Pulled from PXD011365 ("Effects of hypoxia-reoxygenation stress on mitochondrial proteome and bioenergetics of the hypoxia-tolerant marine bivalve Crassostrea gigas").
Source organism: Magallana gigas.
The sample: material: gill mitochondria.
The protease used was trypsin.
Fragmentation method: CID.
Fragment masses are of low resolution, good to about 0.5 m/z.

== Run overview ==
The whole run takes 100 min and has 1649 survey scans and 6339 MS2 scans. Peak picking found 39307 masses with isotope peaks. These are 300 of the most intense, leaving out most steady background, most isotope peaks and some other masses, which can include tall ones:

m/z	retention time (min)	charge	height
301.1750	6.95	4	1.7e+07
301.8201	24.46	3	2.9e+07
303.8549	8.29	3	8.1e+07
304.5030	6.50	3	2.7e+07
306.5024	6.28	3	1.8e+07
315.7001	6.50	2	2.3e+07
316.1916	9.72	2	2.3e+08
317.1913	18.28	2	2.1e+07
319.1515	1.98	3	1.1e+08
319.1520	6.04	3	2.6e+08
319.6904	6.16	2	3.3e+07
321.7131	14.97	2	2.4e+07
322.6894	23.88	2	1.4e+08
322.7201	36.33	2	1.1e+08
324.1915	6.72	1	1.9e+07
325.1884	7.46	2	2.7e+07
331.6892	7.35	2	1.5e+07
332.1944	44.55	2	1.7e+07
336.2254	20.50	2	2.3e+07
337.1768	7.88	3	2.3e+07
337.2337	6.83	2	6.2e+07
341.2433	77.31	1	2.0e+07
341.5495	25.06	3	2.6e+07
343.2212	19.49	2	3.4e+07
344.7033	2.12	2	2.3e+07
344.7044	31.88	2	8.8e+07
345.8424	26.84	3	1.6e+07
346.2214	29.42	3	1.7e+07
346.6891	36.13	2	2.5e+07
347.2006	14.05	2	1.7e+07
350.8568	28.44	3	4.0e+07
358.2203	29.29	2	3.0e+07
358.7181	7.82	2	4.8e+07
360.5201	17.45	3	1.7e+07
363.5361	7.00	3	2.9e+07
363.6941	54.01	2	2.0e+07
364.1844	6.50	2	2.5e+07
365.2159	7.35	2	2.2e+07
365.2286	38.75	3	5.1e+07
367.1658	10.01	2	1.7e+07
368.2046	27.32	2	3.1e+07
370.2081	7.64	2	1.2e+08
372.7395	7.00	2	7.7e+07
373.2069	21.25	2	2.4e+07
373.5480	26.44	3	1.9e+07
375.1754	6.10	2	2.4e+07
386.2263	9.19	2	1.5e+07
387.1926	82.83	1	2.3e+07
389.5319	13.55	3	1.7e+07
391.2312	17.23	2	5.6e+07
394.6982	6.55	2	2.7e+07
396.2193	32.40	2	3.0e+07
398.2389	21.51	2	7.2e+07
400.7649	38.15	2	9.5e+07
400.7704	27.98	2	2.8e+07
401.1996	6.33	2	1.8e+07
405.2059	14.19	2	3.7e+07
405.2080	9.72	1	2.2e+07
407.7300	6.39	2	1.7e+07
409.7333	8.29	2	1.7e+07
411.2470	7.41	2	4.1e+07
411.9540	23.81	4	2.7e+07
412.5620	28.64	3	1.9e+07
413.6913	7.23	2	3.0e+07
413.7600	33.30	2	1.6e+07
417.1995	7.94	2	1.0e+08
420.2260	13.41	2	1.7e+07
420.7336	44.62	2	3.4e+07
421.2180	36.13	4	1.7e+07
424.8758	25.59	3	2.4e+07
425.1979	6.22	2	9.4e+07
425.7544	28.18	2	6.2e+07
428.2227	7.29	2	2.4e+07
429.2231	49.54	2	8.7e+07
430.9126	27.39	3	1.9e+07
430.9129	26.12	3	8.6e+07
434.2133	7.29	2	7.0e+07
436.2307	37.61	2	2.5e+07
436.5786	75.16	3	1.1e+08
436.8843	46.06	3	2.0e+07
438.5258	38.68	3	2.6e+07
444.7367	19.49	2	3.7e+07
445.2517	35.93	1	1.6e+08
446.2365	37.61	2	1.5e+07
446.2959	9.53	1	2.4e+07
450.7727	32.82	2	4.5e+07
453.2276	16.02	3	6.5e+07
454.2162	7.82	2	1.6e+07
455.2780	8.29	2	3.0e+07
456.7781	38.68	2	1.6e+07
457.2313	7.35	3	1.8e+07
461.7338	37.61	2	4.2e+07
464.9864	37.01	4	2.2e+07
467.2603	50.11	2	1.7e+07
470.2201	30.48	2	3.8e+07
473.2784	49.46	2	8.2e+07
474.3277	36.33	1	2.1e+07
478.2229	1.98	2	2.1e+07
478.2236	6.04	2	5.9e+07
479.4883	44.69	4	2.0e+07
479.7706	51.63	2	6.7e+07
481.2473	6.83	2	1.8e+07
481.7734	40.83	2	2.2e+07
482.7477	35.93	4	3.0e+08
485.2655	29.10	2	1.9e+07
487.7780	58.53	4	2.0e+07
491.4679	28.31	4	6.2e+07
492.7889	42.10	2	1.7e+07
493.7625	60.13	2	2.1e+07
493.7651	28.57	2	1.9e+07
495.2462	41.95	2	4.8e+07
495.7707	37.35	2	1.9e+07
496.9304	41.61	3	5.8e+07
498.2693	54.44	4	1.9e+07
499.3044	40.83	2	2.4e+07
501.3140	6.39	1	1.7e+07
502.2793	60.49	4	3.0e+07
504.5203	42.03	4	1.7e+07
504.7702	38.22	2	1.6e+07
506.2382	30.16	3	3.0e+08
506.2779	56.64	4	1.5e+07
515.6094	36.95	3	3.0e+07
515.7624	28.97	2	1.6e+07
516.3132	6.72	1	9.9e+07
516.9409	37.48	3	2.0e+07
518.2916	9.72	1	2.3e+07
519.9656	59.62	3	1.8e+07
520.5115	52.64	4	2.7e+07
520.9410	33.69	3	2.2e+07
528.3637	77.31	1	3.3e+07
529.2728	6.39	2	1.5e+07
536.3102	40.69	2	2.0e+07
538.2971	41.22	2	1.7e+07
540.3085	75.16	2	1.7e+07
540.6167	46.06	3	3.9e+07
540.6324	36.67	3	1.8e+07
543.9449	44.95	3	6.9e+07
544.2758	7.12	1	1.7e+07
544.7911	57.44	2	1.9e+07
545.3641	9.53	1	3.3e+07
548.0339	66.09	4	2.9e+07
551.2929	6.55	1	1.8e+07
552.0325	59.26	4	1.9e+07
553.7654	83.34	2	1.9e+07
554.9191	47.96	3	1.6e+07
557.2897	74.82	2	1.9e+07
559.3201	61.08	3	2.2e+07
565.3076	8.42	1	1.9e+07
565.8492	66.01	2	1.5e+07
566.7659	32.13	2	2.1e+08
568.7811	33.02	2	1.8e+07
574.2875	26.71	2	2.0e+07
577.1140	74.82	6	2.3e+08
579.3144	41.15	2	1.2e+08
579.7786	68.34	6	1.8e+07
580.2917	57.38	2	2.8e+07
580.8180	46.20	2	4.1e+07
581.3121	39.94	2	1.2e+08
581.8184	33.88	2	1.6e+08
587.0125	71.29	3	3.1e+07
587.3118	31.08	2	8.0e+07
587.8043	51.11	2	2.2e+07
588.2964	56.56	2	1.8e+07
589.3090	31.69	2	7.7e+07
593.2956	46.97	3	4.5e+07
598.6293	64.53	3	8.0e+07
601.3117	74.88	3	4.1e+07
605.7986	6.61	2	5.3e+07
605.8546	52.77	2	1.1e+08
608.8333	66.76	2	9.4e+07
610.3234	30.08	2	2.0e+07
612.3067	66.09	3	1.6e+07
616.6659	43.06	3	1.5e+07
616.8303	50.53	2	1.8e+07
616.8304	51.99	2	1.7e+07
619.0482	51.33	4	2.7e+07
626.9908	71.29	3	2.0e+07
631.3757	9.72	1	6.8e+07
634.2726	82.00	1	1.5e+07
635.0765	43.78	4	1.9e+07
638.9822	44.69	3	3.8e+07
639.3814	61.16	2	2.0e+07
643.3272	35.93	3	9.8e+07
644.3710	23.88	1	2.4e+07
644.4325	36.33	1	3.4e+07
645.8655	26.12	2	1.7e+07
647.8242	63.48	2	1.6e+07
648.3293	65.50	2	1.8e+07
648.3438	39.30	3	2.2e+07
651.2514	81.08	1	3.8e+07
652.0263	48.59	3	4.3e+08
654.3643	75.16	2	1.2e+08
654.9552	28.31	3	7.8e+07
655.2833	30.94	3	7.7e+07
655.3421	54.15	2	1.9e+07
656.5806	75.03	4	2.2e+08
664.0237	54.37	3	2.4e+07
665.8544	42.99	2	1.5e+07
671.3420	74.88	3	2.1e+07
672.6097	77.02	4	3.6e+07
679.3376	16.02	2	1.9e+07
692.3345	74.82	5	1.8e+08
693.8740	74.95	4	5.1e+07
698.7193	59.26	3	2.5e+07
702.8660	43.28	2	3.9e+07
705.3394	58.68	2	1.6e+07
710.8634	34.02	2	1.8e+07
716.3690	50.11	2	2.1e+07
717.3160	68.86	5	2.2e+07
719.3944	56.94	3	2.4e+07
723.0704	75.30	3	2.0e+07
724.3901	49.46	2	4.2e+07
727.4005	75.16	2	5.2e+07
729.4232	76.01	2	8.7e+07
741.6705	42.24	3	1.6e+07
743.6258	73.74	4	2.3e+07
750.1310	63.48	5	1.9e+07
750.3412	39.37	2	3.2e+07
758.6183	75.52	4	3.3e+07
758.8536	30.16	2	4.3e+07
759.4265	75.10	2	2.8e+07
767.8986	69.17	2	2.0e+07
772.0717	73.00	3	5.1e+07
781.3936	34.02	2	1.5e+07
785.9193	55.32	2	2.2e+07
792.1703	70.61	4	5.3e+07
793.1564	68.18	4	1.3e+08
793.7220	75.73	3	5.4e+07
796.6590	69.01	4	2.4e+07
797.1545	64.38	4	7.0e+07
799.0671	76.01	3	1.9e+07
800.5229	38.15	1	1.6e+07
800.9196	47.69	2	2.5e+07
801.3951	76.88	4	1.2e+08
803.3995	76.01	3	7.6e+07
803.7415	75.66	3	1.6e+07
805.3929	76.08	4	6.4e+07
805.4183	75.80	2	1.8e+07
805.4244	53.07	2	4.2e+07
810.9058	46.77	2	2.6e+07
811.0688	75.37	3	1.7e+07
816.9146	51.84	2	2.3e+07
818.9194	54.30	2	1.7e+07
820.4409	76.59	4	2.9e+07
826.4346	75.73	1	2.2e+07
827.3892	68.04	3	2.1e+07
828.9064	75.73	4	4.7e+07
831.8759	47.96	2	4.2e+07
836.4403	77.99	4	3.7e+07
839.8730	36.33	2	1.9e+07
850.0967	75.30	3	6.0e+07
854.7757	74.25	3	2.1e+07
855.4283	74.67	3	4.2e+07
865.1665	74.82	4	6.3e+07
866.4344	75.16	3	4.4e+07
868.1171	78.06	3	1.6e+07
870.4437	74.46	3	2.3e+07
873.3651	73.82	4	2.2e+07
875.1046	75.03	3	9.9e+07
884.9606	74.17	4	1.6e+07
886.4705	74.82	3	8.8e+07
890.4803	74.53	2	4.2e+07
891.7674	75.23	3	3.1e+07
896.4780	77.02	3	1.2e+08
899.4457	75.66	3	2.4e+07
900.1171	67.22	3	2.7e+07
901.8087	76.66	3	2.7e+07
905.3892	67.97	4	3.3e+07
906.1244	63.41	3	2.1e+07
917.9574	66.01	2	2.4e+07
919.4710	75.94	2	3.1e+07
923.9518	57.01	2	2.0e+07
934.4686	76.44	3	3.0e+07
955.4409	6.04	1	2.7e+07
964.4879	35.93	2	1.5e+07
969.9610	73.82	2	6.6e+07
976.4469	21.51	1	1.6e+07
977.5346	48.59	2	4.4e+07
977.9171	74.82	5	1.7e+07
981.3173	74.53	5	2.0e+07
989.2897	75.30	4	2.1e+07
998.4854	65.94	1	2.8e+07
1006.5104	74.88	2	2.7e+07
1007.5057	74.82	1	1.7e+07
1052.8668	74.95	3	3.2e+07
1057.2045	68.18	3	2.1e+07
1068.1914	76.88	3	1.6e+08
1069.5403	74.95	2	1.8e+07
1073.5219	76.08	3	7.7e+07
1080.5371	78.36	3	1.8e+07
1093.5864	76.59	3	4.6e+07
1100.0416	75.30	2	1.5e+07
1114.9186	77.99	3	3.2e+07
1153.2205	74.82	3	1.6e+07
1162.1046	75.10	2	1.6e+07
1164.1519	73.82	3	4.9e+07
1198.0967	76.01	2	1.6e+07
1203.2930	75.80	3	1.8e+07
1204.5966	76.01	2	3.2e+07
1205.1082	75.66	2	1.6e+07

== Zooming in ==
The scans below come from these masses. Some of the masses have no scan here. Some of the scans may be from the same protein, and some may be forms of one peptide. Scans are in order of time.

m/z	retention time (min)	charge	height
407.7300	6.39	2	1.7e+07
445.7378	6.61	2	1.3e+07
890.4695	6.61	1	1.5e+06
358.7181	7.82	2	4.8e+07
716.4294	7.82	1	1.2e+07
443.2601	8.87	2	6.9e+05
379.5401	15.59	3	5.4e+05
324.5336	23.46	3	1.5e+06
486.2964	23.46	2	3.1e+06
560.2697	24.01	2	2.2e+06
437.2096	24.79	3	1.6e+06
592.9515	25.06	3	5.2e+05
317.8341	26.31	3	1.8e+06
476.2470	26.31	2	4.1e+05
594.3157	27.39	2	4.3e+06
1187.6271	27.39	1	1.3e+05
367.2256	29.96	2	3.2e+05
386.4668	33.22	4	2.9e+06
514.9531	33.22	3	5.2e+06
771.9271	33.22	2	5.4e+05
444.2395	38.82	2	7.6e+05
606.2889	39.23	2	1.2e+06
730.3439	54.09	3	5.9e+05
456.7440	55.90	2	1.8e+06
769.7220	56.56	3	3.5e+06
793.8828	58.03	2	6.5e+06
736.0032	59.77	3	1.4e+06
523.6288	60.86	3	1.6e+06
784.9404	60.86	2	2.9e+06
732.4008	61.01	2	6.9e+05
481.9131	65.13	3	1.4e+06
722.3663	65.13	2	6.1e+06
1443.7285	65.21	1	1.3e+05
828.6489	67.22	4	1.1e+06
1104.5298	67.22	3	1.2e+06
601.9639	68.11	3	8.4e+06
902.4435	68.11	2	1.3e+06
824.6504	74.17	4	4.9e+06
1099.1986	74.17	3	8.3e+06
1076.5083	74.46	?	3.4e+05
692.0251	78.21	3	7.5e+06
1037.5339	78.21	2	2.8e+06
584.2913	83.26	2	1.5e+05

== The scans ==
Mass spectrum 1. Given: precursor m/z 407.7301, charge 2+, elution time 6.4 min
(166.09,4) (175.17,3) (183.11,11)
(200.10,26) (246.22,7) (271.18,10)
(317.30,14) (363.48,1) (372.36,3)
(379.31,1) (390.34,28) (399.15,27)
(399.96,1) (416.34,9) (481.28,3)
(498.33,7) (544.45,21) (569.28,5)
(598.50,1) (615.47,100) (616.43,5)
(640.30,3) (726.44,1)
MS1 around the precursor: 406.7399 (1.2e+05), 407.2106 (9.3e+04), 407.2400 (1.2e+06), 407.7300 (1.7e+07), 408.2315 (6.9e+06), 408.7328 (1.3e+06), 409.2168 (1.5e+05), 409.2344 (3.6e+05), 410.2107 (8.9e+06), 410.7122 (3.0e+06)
Annotation:
y1	175.17
y2	246.22
y3	317.30
y4	416.34
y5	544.45
y6	615.47
y7(2+)	372.36
b2	200.10
b3	271.18
b5	498.33
b6	569.28
b7	640.30
b2-17	183.11
b5-17	481.28
y6+i	616.43
Potential peptides: {"AQAQVAAR": 0.99}

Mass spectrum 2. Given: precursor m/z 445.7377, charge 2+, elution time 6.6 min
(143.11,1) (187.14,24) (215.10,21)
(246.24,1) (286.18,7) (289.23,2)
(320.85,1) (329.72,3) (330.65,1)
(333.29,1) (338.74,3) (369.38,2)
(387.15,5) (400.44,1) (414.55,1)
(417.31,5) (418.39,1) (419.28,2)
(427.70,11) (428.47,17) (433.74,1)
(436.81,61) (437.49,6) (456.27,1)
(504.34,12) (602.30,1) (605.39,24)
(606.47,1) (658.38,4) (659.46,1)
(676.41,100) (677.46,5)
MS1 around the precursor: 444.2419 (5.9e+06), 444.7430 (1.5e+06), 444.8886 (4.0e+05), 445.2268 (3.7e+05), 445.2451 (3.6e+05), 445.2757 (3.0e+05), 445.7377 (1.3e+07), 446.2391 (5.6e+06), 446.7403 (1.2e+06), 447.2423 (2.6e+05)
Annotation:
y2	289.23
y3	417.31
y4	504.34
y5	605.39
y6	676.41
y6(2+)	338.74
b2	215.10
b3	286.18
b4	387.15
y6-18	658.38
y6-18(2+)	329.72
a2	187.14
parent-18(2+)	436.81
y3+i	418.39
y5+i	606.47
y6+i	677.46
Potential peptides: {"TLATSQNR": 0.99}

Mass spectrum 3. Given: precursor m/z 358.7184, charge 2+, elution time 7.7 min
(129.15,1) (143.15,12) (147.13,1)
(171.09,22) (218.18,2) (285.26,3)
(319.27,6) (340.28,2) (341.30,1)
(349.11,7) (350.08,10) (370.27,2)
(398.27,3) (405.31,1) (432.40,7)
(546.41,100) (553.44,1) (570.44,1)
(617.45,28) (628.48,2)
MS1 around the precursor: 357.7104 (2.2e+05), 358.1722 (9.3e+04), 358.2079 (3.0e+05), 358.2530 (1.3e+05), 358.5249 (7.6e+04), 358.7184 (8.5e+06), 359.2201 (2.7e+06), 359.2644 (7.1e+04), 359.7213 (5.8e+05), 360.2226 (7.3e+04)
Annotation:
y2	218.18
y3	319.27
y4	432.40
y5	546.41
b2	171.09
b3	285.26
b4	398.27
a2	143.15
parent-18(2+)	350.08
Potential peptides: {"GLNLTAK": 0.99}

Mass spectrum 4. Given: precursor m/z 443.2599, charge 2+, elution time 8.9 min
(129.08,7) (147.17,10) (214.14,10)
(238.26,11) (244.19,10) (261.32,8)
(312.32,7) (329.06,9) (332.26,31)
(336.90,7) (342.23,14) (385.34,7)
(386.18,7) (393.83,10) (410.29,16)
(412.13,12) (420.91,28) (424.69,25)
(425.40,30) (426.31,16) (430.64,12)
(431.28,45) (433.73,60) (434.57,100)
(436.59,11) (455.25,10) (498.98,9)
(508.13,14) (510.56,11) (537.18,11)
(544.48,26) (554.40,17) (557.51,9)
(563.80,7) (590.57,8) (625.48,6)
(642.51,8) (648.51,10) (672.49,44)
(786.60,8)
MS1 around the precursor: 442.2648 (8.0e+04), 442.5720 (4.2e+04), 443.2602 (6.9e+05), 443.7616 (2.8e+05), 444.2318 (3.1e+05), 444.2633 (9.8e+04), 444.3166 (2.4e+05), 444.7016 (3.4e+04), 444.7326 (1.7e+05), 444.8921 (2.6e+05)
Annotation:
y1	147.17
y2	261.32
y3	332.26
y4	431.28
y5	544.48
y6	672.49
y6(2+)	336.90
y7	786.60
y7(2+)	393.83
b2	214.14
b3	342.23
b4	455.25
b5	554.40
b6	625.48
y1-18	129.08
y2-17	244.19
parent-18(2+)	434.57
Potential peptides: {"VNQIVANK": 0.99}

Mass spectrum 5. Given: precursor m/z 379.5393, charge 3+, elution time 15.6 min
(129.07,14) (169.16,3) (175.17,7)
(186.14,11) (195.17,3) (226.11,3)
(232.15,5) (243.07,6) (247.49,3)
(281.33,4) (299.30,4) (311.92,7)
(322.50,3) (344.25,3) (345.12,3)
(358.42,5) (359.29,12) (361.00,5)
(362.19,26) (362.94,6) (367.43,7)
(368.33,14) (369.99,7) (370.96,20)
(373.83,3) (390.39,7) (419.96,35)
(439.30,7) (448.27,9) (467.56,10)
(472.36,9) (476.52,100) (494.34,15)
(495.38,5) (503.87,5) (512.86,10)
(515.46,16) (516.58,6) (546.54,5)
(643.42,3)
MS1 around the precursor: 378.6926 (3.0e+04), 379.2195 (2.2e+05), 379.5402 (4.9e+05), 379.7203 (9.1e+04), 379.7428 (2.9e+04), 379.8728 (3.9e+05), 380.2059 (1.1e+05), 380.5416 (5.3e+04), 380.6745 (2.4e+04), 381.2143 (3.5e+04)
Annotation:
y1	175.17
y2	232.15
y4	494.34
y7(2+)	419.96
y8(2+)	476.52
b2	186.14
b3	299.30
b5	515.46
b6	643.42
y3-17	362.19
b2-17	169.16
b3-18	281.33
b4-18	368.33
b7-18(2+)	370.96
y4+i	495.38
b5+i	516.58
Potential peptides: {"GKISEKDFGR": 0.99}

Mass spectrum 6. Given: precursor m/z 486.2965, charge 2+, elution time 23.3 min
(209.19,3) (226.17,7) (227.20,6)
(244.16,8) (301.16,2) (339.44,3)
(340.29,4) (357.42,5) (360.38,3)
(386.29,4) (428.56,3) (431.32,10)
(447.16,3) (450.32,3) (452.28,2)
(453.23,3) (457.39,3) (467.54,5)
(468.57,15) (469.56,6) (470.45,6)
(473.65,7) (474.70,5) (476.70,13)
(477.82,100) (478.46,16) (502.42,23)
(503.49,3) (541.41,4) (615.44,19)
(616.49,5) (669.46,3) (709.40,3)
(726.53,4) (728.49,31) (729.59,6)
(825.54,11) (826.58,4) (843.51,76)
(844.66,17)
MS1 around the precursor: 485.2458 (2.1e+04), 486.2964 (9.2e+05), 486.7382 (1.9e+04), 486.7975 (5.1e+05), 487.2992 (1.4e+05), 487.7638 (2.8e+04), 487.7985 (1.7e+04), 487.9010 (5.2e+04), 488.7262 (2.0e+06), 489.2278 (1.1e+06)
Annotation:
y3	360.38
y4	431.32
y5	502.42
y6	615.44
y7	728.49
y8	843.51
b2	244.16
b4	470.45
b5	541.41
b7	726.53
b8	825.54
b2-18	226.17
b3-17	340.29
b4-18	452.28
b4-17	453.23
b7-17	709.40
y5+i	503.49
y6+i	616.49
y7+i	729.59
y8+i	844.66
Potential peptides: {"KDLLAANVK": 0.99}

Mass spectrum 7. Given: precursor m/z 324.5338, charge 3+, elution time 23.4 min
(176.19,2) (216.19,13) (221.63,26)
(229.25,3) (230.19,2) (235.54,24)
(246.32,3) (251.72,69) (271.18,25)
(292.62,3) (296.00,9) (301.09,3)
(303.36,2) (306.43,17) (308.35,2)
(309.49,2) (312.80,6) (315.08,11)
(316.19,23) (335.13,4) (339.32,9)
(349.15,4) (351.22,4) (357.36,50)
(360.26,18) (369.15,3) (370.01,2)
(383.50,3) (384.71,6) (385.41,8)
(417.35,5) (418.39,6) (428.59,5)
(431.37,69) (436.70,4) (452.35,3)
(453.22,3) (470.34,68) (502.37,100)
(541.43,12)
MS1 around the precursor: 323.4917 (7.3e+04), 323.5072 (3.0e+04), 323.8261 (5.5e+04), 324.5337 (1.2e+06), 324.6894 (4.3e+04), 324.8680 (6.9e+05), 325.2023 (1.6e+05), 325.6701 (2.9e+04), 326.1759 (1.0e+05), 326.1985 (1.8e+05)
The same neutral mass as scan 6, at another charge and at about the same time. The peaks in common include scan 6's b4, b5, y3, y4 and y5.
Annotation:
y2	246.32
y3	360.26
y4	431.37
y5	502.37
y5(2+)	251.72
y6(2+)	308.35
b3	357.36
b4	470.34
b4(2+)	235.54
b5	541.43
b5(2+)	271.18
y2-17	229.25
b3-18	339.32
b4-18	452.35
a2 or y4(2+)	216.19
Potential peptides: {"KDLLAANVK": 0.99}

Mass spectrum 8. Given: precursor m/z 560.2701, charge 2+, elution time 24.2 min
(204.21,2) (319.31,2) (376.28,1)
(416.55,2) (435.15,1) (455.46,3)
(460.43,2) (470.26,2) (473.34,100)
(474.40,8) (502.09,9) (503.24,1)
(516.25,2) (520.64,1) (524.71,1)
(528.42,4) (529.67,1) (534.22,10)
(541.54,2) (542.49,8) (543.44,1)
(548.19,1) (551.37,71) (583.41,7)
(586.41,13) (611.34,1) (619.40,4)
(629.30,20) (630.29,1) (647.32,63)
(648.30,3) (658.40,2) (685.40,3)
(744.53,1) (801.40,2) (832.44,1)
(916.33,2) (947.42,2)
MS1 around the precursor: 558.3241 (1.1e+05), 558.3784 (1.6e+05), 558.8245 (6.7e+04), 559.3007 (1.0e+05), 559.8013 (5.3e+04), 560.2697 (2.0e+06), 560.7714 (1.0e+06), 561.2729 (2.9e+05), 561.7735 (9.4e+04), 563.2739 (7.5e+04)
Annotation: none
Potential peptides: unidentified

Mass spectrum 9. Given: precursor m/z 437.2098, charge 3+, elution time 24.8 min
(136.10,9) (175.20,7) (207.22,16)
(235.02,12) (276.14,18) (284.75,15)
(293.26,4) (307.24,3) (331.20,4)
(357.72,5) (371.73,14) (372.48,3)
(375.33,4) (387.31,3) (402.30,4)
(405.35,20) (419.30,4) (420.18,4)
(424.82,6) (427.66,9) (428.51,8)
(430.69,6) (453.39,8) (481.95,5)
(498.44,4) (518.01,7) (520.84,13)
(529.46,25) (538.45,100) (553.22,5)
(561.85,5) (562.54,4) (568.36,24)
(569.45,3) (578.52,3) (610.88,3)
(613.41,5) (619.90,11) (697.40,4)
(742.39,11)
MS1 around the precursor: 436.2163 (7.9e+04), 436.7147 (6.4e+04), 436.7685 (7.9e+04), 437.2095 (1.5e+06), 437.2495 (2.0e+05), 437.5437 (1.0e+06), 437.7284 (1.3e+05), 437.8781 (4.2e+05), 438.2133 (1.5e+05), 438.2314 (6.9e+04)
Annotation:
y1	175.20
y4	613.41
y4(2+)	307.24
y5	742.39
y5(2+)	371.73
y6(2+)	420.18
y11(2+)	619.90
b7(2+)	284.75
b8	697.40
b7 or b11(2+)	568.36
imm. Y	136.10
Potential peptides: {"ASIAAGPEYM[+15.9949]QR": 0.35}

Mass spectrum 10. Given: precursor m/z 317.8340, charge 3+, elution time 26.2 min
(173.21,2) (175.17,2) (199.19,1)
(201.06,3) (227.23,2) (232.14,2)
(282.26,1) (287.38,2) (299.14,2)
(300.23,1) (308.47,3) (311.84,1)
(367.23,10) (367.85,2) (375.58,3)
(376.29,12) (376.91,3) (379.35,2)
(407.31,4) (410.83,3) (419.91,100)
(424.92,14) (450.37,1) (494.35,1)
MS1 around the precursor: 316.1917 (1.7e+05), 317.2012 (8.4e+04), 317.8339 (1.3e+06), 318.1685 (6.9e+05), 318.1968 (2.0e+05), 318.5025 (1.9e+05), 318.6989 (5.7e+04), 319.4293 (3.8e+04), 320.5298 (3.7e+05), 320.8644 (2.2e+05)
Annotation:
y1	175.17
y3	379.35
y6(2+)	376.29
y7(2+)	419.91
b2	201.06
y6-18(2+)	367.23
y7-18(2+)	410.83
Potential peptides: {"ISEKDFGR": 0.99}

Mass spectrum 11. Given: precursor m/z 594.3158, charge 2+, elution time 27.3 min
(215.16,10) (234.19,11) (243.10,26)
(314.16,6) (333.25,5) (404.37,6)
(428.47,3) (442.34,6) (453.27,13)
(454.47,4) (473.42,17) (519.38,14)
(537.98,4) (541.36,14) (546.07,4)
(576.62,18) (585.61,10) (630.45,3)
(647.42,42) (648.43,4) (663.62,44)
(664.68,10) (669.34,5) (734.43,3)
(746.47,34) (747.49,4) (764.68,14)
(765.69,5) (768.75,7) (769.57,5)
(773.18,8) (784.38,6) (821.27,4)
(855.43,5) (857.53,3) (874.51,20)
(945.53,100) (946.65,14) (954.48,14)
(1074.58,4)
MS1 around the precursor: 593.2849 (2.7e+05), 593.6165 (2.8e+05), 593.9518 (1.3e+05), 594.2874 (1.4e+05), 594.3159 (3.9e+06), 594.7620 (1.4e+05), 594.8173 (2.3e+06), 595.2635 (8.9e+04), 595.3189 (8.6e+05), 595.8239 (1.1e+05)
Annotation:
y2	234.19
y3	333.25
y4	404.37
y5	519.38
y6	647.42
y7	746.47
y8	874.51
y9	945.53
y9(2+)	473.42
y10	1074.58
y10(2+)	537.98
b2	243.10
b3	314.16
b4	442.34
b5	541.36
b6	669.34
b7	784.38
b8	855.43
b9	954.48
y6-17	630.45
y8-17	857.53
a2	215.16
parent-18(2+)	585.61
y6+i	648.43
y7+i	747.49
y9+i	946.65
Potential peptides: {"IEAQVQDAVSK": 0.99}

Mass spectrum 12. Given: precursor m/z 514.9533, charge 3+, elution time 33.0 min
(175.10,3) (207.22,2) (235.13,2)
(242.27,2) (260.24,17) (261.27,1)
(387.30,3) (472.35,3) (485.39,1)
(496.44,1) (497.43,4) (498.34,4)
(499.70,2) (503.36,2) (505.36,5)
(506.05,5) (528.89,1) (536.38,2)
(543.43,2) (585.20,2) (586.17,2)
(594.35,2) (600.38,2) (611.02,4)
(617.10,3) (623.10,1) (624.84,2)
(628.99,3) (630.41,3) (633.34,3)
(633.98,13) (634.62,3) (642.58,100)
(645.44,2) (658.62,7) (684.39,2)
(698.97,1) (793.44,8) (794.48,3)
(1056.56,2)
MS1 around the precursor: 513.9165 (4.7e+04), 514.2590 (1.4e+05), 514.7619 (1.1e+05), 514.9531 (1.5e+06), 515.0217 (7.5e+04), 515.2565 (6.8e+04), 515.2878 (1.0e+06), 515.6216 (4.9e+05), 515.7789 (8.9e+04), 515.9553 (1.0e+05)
Annotation:
y2	260.24
y4	503.36
y6	645.44
y7(2+)	387.30
y9(2+)	472.35
y12(2+)	658.62
b12(2+)	642.58
y2-18	242.27
b12-18(2+)	633.34
Potential peptides: {"NLKEDGIQAAKDIK": 0.99}

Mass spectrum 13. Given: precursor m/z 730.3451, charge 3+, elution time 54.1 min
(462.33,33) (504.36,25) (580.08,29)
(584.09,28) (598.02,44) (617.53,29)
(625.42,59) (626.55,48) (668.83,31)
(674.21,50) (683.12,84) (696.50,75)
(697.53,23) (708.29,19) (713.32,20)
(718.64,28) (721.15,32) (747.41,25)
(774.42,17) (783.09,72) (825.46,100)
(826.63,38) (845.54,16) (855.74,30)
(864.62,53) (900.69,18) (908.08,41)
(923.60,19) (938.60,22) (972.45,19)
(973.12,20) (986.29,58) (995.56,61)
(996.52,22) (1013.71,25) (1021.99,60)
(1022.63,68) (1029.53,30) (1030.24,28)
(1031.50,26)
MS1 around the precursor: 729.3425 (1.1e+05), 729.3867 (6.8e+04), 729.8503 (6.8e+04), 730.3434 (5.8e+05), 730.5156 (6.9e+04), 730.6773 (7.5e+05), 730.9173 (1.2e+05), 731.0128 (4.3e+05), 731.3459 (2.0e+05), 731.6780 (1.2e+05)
Annotation:
y4	462.33
y5	625.42
y6	696.50
y7	825.46
y8	938.60
y9	995.56
y10(2+)	580.08
y16(2+)	900.69
y18(2+)	986.29
y19(2+)	1029.53
b8	845.54
b10	1031.50
b11(2+)	598.02
b13(2+)	683.12
b14(2+)	747.41
b15(2+)	783.09
b16(2+)	864.62
b17(2+)	908.08
b18(2+)	972.45
b19(2+)	1021.99
b12-18(2+)	617.53
y6+i	697.53
y7+i	826.63
y9+i	996.52
Potential peptides: {"MSGNGRELGEYGLEAYSEVK": 0.99}

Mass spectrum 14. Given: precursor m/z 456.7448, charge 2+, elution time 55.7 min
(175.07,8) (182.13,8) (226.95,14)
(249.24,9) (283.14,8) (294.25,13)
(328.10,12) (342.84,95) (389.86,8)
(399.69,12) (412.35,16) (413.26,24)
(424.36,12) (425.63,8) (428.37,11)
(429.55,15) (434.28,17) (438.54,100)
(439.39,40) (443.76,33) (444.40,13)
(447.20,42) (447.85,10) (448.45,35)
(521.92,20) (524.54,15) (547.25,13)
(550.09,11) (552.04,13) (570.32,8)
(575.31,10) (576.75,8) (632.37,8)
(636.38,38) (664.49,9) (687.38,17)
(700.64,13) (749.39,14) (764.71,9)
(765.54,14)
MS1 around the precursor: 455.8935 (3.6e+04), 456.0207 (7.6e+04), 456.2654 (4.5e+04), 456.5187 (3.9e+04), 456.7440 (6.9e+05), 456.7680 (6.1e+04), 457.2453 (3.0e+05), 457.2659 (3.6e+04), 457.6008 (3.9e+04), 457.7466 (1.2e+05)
Annotation: none
Potential peptides: no reliable match

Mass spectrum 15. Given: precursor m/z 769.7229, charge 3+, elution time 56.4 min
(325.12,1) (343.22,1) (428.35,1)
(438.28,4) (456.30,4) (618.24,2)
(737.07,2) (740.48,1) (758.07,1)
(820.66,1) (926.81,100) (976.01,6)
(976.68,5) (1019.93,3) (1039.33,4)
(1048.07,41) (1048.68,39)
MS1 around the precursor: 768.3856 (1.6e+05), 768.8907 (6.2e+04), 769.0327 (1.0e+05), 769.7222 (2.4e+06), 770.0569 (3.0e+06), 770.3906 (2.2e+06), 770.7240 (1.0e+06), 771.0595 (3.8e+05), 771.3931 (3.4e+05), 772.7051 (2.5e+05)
Annotation:
y17(2+)	926.81
y18(2+)	976.01
y19(2+)	1019.93
y20(2+)	1048.07
y21(3+)	737.07
b5	456.30
b5-18	438.28
Potential peptides: {"VIGSVPDMDAADTEKAVQVAYK": 0.60}

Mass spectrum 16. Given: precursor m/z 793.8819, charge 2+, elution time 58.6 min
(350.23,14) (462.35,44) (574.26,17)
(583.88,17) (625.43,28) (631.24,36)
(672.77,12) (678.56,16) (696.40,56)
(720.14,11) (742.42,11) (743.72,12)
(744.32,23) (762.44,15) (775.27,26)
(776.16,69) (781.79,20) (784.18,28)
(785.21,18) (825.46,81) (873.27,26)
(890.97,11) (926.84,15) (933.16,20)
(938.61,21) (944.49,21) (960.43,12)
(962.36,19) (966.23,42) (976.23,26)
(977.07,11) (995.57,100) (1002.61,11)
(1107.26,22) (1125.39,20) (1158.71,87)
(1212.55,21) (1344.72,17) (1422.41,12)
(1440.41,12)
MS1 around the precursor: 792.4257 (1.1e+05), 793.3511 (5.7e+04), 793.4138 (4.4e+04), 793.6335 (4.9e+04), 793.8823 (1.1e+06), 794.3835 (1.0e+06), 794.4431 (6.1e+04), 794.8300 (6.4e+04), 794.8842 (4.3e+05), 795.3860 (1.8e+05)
Compared with scan 13, the neutral mass is about 602.26 Da lighter. The peaks in common include scan 13's y4, y5, y6, y7, y8 and y9.
Annotation:
y4	462.35
y5	625.43
y6	696.40
y7	825.46
y8	938.61
y9	995.57
y10	1158.71
y12	1344.72
y12(2+)	672.77
b7	762.44
b9	962.36
b10	1125.39
b11	1212.55
y6-18	678.56
b5-18	574.26
b6-18	631.24
b7-18	744.32
b9-18	944.49
Potential peptides: {"ELGEYGLEAYSEVK": 0.99}

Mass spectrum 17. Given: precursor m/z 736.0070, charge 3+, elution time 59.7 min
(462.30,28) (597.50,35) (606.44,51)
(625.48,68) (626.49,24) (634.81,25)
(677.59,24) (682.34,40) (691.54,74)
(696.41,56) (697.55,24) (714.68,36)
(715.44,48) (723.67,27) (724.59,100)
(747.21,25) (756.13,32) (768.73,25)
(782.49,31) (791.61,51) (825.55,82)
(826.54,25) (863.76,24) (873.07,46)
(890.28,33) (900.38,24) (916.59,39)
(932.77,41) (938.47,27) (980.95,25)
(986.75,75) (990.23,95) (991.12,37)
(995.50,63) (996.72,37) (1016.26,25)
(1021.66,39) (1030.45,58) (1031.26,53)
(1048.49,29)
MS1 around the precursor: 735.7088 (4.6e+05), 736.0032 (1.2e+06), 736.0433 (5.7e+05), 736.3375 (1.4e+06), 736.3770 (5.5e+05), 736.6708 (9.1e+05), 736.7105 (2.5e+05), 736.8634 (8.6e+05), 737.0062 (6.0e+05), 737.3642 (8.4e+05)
Against scan 13, this peptide measures about 16.99 Da heavier. Shared peaks include scan 13's y4, y5, y6, y7, y8, y9, y16(2+) and y18(2+). Shifted by that mass, divided by the ion's charge: scan 13's b10 to 1048.49, b11(2+) to 606.44, b13(2+) to 691.54, b14(2+) to 756.13, b15(2+) to 791.61.
Annotation:
y4	462.30
y5	625.48
y6	696.41
y7	825.55
y8	938.47
y9	995.50
y16(2+)	900.38
y18(2+)	986.75
b10	1048.49
b11(2+)	606.44
b12(2+)	634.81
b13(2+)	691.54
b14(2+)	756.13
b15(2+)	791.61
b16(2+)	873.07
b17(2+)	916.59
b18(2+)	980.95
b19(2+) or y19(2+)	1030.45
y5+i	626.49
y6+i	697.55
y7+i	826.54
Potential peptides: {"M[+15.9949]SGN[+0.9840]GRELGEYGLEAYSEVK": 0.95}

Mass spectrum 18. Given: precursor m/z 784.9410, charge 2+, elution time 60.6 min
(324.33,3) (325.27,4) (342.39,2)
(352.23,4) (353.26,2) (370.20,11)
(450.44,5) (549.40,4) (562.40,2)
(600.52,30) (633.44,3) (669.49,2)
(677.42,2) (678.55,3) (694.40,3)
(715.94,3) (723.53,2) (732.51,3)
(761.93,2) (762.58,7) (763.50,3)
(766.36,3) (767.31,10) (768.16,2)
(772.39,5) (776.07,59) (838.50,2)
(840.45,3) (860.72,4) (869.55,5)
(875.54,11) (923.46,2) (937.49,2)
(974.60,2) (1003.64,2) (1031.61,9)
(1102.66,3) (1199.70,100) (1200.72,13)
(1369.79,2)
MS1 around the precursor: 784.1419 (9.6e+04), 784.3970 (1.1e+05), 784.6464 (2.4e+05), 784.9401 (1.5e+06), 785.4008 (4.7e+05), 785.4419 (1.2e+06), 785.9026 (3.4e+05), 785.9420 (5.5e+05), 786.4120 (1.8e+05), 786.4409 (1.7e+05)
Annotation:
y5	549.40
y7	762.58
y8	875.54
y9	974.60
y10	1031.61
y12	1199.70
y12(2+)	600.52
y14	1369.79
b4	370.20
b8	694.40
b4-18	352.23
b8-17	677.42
b11-17	1003.64
parent-18(2+)	776.07
y7+i	763.50
y12+i	1200.72
Potential peptides: {"QAGIPAGVLNVVTSSR": 0.99}

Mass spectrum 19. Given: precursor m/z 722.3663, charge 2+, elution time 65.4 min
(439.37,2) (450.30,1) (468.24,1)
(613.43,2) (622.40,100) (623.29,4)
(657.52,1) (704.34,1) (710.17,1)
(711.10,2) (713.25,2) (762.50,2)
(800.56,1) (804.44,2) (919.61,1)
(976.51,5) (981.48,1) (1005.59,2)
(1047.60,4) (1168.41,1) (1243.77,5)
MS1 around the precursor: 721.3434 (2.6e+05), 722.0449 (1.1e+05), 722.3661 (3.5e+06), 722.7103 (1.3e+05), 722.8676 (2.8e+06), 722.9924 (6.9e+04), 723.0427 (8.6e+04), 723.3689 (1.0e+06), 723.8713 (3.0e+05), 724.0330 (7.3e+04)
Annotation:
y6	804.44
y8	976.51
y9	1047.60
y11	1243.77
b10	1005.59
y11(2+) or b7-18	622.40
Potential peptides: {"TVPVAGDFFAYTR": 0.99}

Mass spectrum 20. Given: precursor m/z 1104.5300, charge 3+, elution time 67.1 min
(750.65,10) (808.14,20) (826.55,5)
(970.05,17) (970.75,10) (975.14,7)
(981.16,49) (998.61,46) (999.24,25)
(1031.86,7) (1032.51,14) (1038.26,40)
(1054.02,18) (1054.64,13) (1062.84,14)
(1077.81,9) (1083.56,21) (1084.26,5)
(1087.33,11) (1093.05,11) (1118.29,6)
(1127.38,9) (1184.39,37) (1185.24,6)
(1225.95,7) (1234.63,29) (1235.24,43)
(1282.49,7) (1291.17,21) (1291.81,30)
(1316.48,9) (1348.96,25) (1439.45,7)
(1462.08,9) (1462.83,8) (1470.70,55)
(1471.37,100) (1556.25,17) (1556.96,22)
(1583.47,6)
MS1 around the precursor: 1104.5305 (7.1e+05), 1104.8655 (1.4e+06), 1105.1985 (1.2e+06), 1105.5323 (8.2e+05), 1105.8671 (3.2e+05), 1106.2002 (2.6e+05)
Annotation:
y12(2+)	750.65
y13(2+)	808.14
y16(2+)	970.05
y17(2+)	998.61
y18(2+)	1062.84
y19(2+)	1127.38
y20(2+)	1184.39
y21(2+)	1234.63
y22(2+)	1291.17
y23(2+)	1348.96
y25(3+)	981.16
y27(2+)	1556.25
y27(3+)	1038.26
b12	1316.48
b28(2+)	1583.47
y19-18(2+)	1118.29
b8-18	826.55
b14 or y25(2+)	1470.70
Potential peptides: {"TVGNPFDLTNEQGPQVDQEQTDKIM[+15.9949]SYIK": 0.90}

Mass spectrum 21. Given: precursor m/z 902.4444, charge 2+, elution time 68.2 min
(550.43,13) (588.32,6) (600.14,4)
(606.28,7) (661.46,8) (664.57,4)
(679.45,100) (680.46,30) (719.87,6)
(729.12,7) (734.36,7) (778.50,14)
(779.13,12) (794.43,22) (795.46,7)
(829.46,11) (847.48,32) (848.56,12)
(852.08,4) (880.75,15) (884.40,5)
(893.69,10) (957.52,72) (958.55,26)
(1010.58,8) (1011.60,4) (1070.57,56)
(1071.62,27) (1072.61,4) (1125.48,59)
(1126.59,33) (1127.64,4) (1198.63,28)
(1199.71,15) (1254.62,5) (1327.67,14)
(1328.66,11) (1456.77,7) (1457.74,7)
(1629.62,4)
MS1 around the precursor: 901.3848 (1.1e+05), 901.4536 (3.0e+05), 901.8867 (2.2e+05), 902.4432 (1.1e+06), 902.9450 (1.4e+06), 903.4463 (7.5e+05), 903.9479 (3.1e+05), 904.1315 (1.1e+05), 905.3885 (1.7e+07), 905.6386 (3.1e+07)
Annotation:
y4	550.43
y5	679.45
y6	794.43
y7	957.52
y8	1070.57
y9	1198.63
y9(2+)	600.14
y10	1327.67
y10(2+)	664.57
y11	1456.77
y11(2+)	729.12
y12(2+)	778.50
y13(2+)	852.08
b5	606.28
b6	734.36
b7	847.48
b8	1010.58
b9	1125.48
b10	1254.62
y5-18	661.46
y11-18(2+)	719.87
b5-18	588.32
b7-18	829.46
parent-18(2+)	893.69
y5+i	680.46
y6+i	795.46
b7+i	848.56
y7+i	958.55
b8+i	1011.60
y8+i	1071.62
b9+i	1126.59
y9+i	1199.71
y10+i	1328.66
y11+i	1457.74
Potential peptides: {"TFVEEKIYDEFVER": 0.99}

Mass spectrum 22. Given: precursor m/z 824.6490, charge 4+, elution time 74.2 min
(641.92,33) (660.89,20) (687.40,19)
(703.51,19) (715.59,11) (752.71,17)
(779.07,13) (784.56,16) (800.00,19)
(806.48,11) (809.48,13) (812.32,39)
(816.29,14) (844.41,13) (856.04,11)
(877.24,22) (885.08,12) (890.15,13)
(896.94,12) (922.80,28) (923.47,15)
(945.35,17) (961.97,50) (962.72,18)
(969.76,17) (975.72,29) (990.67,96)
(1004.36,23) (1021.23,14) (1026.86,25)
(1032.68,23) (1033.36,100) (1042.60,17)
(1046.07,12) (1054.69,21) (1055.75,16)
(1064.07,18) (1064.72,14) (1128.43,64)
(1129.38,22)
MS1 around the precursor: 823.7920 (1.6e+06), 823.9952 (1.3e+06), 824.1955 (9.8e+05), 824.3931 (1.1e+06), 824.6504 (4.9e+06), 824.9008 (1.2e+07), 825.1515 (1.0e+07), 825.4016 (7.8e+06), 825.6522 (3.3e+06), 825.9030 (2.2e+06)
Relative to scan 20, the neutral mass is about 16.00 Da lighter. Shifted by that mass, divided by the ion's charge: that scan's y16(2+) to 961.97, y17(2+) to 990.67, y18(2+) to 1054.69.
Annotation:
y16(2+)	961.97
y16(3+)	641.92
y17(2+)	990.67
y18(2+)	1054.69
b8	844.41
b9	945.35
b15(2+) or y13(2+)	800.00
Potential peptides: {"TVGNPFDLTNEQGPQVDQEQTDKIMSYIK": 0.90}

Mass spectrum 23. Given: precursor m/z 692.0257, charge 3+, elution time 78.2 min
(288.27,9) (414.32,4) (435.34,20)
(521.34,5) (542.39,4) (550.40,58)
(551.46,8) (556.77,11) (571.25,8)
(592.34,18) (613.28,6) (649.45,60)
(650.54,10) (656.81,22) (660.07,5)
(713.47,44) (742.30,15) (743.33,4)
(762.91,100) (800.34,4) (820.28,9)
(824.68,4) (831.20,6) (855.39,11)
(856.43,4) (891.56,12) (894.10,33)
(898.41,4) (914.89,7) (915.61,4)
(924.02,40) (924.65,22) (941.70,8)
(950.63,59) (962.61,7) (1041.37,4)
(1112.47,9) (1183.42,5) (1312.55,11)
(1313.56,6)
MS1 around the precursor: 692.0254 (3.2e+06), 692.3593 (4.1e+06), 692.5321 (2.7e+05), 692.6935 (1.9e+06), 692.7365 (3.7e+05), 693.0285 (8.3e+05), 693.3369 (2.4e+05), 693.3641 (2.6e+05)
Annotation:
y2	288.27
y3	435.34
y4	550.40
y5	649.45
y7	891.56
y8	962.61
y15(2+)	831.20
y16(2+)	924.02
b3	414.32
b4	542.39
b5	613.28
b6	742.30
b7	855.39
b9(2+)	521.34
b10	1112.47
b10(2+)	556.77
b11(2+)	592.34
b12	1312.55
b12(2+)	656.81
b13(2+)	713.47
b14(2+)	762.91
b15(2+)	820.28
b16(2+)	894.10
b17(2+)	950.63
b17-18(2+)	941.70
y4+i	551.46
y5+i	650.54
b6+i	743.33
b7+i	856.43
b12+i	1313.56
Potential peptides: {"NIWQAEIDAAAELVDFLR": 0.99}

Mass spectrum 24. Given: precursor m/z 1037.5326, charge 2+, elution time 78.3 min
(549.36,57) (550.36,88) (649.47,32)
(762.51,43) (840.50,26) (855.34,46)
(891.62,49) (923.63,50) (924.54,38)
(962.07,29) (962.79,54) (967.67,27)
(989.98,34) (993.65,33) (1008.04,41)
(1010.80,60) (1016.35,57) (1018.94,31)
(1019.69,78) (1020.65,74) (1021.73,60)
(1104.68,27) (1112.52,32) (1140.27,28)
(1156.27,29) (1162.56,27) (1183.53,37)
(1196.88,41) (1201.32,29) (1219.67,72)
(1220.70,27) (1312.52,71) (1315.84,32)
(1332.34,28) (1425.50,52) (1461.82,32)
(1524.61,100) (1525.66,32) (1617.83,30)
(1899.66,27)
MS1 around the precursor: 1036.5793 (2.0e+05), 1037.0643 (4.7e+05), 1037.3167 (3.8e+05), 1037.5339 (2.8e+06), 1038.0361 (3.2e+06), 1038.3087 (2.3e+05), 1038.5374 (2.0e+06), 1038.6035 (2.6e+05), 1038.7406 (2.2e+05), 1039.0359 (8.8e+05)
The same neutral mass as scan 23, in a different charge state and at about the same time. Recurring here: scan 23's b7, b10, b12, y4, y5, y7 and y8.
Annotation:
y4	550.36
y5	649.47
y6	762.51
y7	891.62
y8	962.79
y10	1104.68
y11	1219.67
y13	1461.82
b7	855.34
b10	1112.52
b11	1183.53
b12	1312.52
b13	1425.50
b14	1524.61
b17	1899.66
y11+i	1220.70
b14+i	1525.66
Potential peptides: {"NIWQAEIDAAAELVDFLR": 0.99}

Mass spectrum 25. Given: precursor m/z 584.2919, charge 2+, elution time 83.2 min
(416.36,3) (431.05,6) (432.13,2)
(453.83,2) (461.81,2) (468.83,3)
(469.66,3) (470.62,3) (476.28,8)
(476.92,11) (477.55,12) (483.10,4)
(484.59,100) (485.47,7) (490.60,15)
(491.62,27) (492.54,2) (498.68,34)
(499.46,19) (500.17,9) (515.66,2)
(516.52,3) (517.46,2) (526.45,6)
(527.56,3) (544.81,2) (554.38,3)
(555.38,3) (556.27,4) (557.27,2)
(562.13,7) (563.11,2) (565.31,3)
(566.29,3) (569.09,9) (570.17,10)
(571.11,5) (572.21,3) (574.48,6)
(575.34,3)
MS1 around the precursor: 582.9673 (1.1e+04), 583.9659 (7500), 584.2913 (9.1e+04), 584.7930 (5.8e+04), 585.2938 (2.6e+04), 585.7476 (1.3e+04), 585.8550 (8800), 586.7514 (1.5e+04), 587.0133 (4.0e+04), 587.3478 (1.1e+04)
Annotation: none
Potential peptides: none found

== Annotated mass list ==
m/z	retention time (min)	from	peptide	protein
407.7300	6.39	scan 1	AQAQVAAR	Malate dehydrogenase (K1PU26)
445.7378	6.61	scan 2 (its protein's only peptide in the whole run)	TLATSQNR	Prohibitin (A0A8W8K2D6) (rests on one peptide)
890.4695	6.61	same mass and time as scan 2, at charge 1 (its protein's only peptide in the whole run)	TLATSQNR	Prohibitin (A0A8W8K2D6) (rests on one peptide)
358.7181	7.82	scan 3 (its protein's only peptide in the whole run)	GLNLTAK	Apple domain-containing protein (A0A8W8K4I9) (rests on one peptide)
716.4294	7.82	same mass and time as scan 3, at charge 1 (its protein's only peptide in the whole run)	GLNLTAK	Apple domain-containing protein (A0A8W8K4I9) (rests on one peptide)
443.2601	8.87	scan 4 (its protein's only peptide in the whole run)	VNQIVANK	Caspase-7 (K1QSW8) (rests on one peptide)
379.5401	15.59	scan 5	GKISEKDFGR	Calcium-binding atopy-related autoantigen 1 (K1PZM6)
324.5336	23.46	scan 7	KDLLAANVK	Malate dehydrogenase (K1PU26)
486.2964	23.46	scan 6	KDLLAANVK	Malate dehydrogenase (K1PU26)
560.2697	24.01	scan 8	unknown	-
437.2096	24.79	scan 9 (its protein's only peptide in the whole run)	ASIAAGPEYM[+15.9949]QR (only a guess)	P2X purinoreceptor 7 intracellular domain-containing protein (A0A8W8I379), if the peptide is right (rests on one peptide)
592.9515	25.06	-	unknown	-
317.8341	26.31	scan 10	ISEKDFGR	Calcium-binding atopy-related autoantigen 1 (K1PZM6)
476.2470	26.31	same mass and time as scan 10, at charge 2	ISEKDFGR	Calcium-binding atopy-related autoantigen 1 (K1PZM6)
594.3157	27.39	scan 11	IEAQVQDAVSK	Succinate-semialdehyde dehydrogenase, mitochondrial (K1PV02)
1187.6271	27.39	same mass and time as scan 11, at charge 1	IEAQVQDAVSK	Succinate-semialdehyde dehydrogenase, mitochondrial (K1PV02)
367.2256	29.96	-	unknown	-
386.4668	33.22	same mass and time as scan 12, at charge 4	NLKEDGIQAAKDIK	Guanine nucleotide-binding protein G(O) subunit alpha (K1R2S6)
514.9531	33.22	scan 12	NLKEDGIQAAKDIK	Guanine nucleotide-binding protein G(O) subunit alpha (K1R2S6)
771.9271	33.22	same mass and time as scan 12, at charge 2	NLKEDGIQAAKDIK	Guanine nucleotide-binding protein G(O) subunit alpha (K1R2S6)
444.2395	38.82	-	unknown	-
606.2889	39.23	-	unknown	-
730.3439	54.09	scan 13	MSGNGRELGEYGLEAYSEVK	aldehyde dehydrogenase (NAD(+)) (K1QNT7)
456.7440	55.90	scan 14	unknown	-
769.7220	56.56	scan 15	VIGSVPDMDAADTEKAVQVAYK (uncertain)	Succinate-semialdehyde dehydrogenase, mitochondrial (K1PV02), if the peptide is right
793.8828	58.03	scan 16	ELGEYGLEAYSEVK	aldehyde dehydrogenase (NAD(+)) (K1QNT7)
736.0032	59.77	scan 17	M[+15.9949]SGN[+0.9840]GRELGEYGLEAYSEVK	aldehyde dehydrogenase (NAD(+)) (K1QNT7)
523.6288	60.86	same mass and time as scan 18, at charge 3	QAGIPAGVLNVVTSSR	Succinate-semialdehyde dehydrogenase, mitochondrial (K1PV02)
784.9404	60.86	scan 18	QAGIPAGVLNVVTSSR	Succinate-semialdehyde dehydrogenase, mitochondrial (K1PV02)
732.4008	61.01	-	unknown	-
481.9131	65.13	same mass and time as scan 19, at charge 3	TVPVAGDFFAYTR	aldehyde dehydrogenase (NAD(+)) (K1QNT7)
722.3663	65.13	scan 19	TVPVAGDFFAYTR	aldehyde dehydrogenase (NAD(+)) (K1QNT7)
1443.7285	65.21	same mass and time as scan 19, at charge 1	TVPVAGDFFAYTR	aldehyde dehydrogenase (NAD(+)) (K1QNT7)
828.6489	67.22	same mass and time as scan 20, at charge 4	TVGNPFDLTNEQGPQVDQEQTDKIM[+15.9949]SYIK	aldehyde dehydrogenase (NAD(+)) (K1QNT7)
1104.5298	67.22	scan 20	TVGNPFDLTNEQGPQVDQEQTDKIM[+15.9949]SYIK	aldehyde dehydrogenase (NAD(+)) (K1QNT7)
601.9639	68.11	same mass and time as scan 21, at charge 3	TFVEEKIYDEFVER	aldehyde dehydrogenase (NAD(+)) (K1QNT7)
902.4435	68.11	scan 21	TFVEEKIYDEFVER	aldehyde dehydrogenase (NAD(+)) (K1QNT7)
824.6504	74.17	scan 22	TVGNPFDLTNEQGPQVDQEQTDKIMSYIK	aldehyde dehydrogenase (NAD(+)) (K1QNT7)
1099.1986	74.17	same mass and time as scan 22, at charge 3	TVGNPFDLTNEQGPQVDQEQTDKIMSYIK	aldehyde dehydrogenase (NAD(+)) (K1QNT7)
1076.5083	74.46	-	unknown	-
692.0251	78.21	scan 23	NIWQAEIDAAAELVDFLR	Multifunctional fusion protein (K1RGD1)
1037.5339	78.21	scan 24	NIWQAEIDAAAELVDFLR	Multifunctional fusion protein (K1RGD1)
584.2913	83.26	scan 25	unknown	-

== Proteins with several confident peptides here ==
- Scans 1, 6 and 7: 2 peptides of Malate dehydrogenase (CGI_10015642, K1PU26, Magallana gigas). These scans cover residues 97-105 and 161-168 of its 331 residues.
- Scans 5 and 10: 2 peptides of Calcium-binding atopy-related autoantigen 1 (CGI_10026057, K1PZM6, Magallana gigas). These scans cover residues 417-426 of its 571 residues.
- Scans 11 and 18: 2 peptides of Succinate-semialdehyde dehydrogenase, mitochondrial (CGI_10008392, K1PV02, Magallana gigas). These scans cover residues 232-247 and 561-571 of its 702 residues. Scan 15 may belong here too.
- Scans 13, 16, 17, 19, 20, 21 and 22: 5 peptides of aldehyde dehydrogenase (NAD(+)) (CGI_10012671, K1QNT7, Magallana gigas). These scans cover residues 162-174, 327-340, 349-377 and 489-508 of its 519 residues.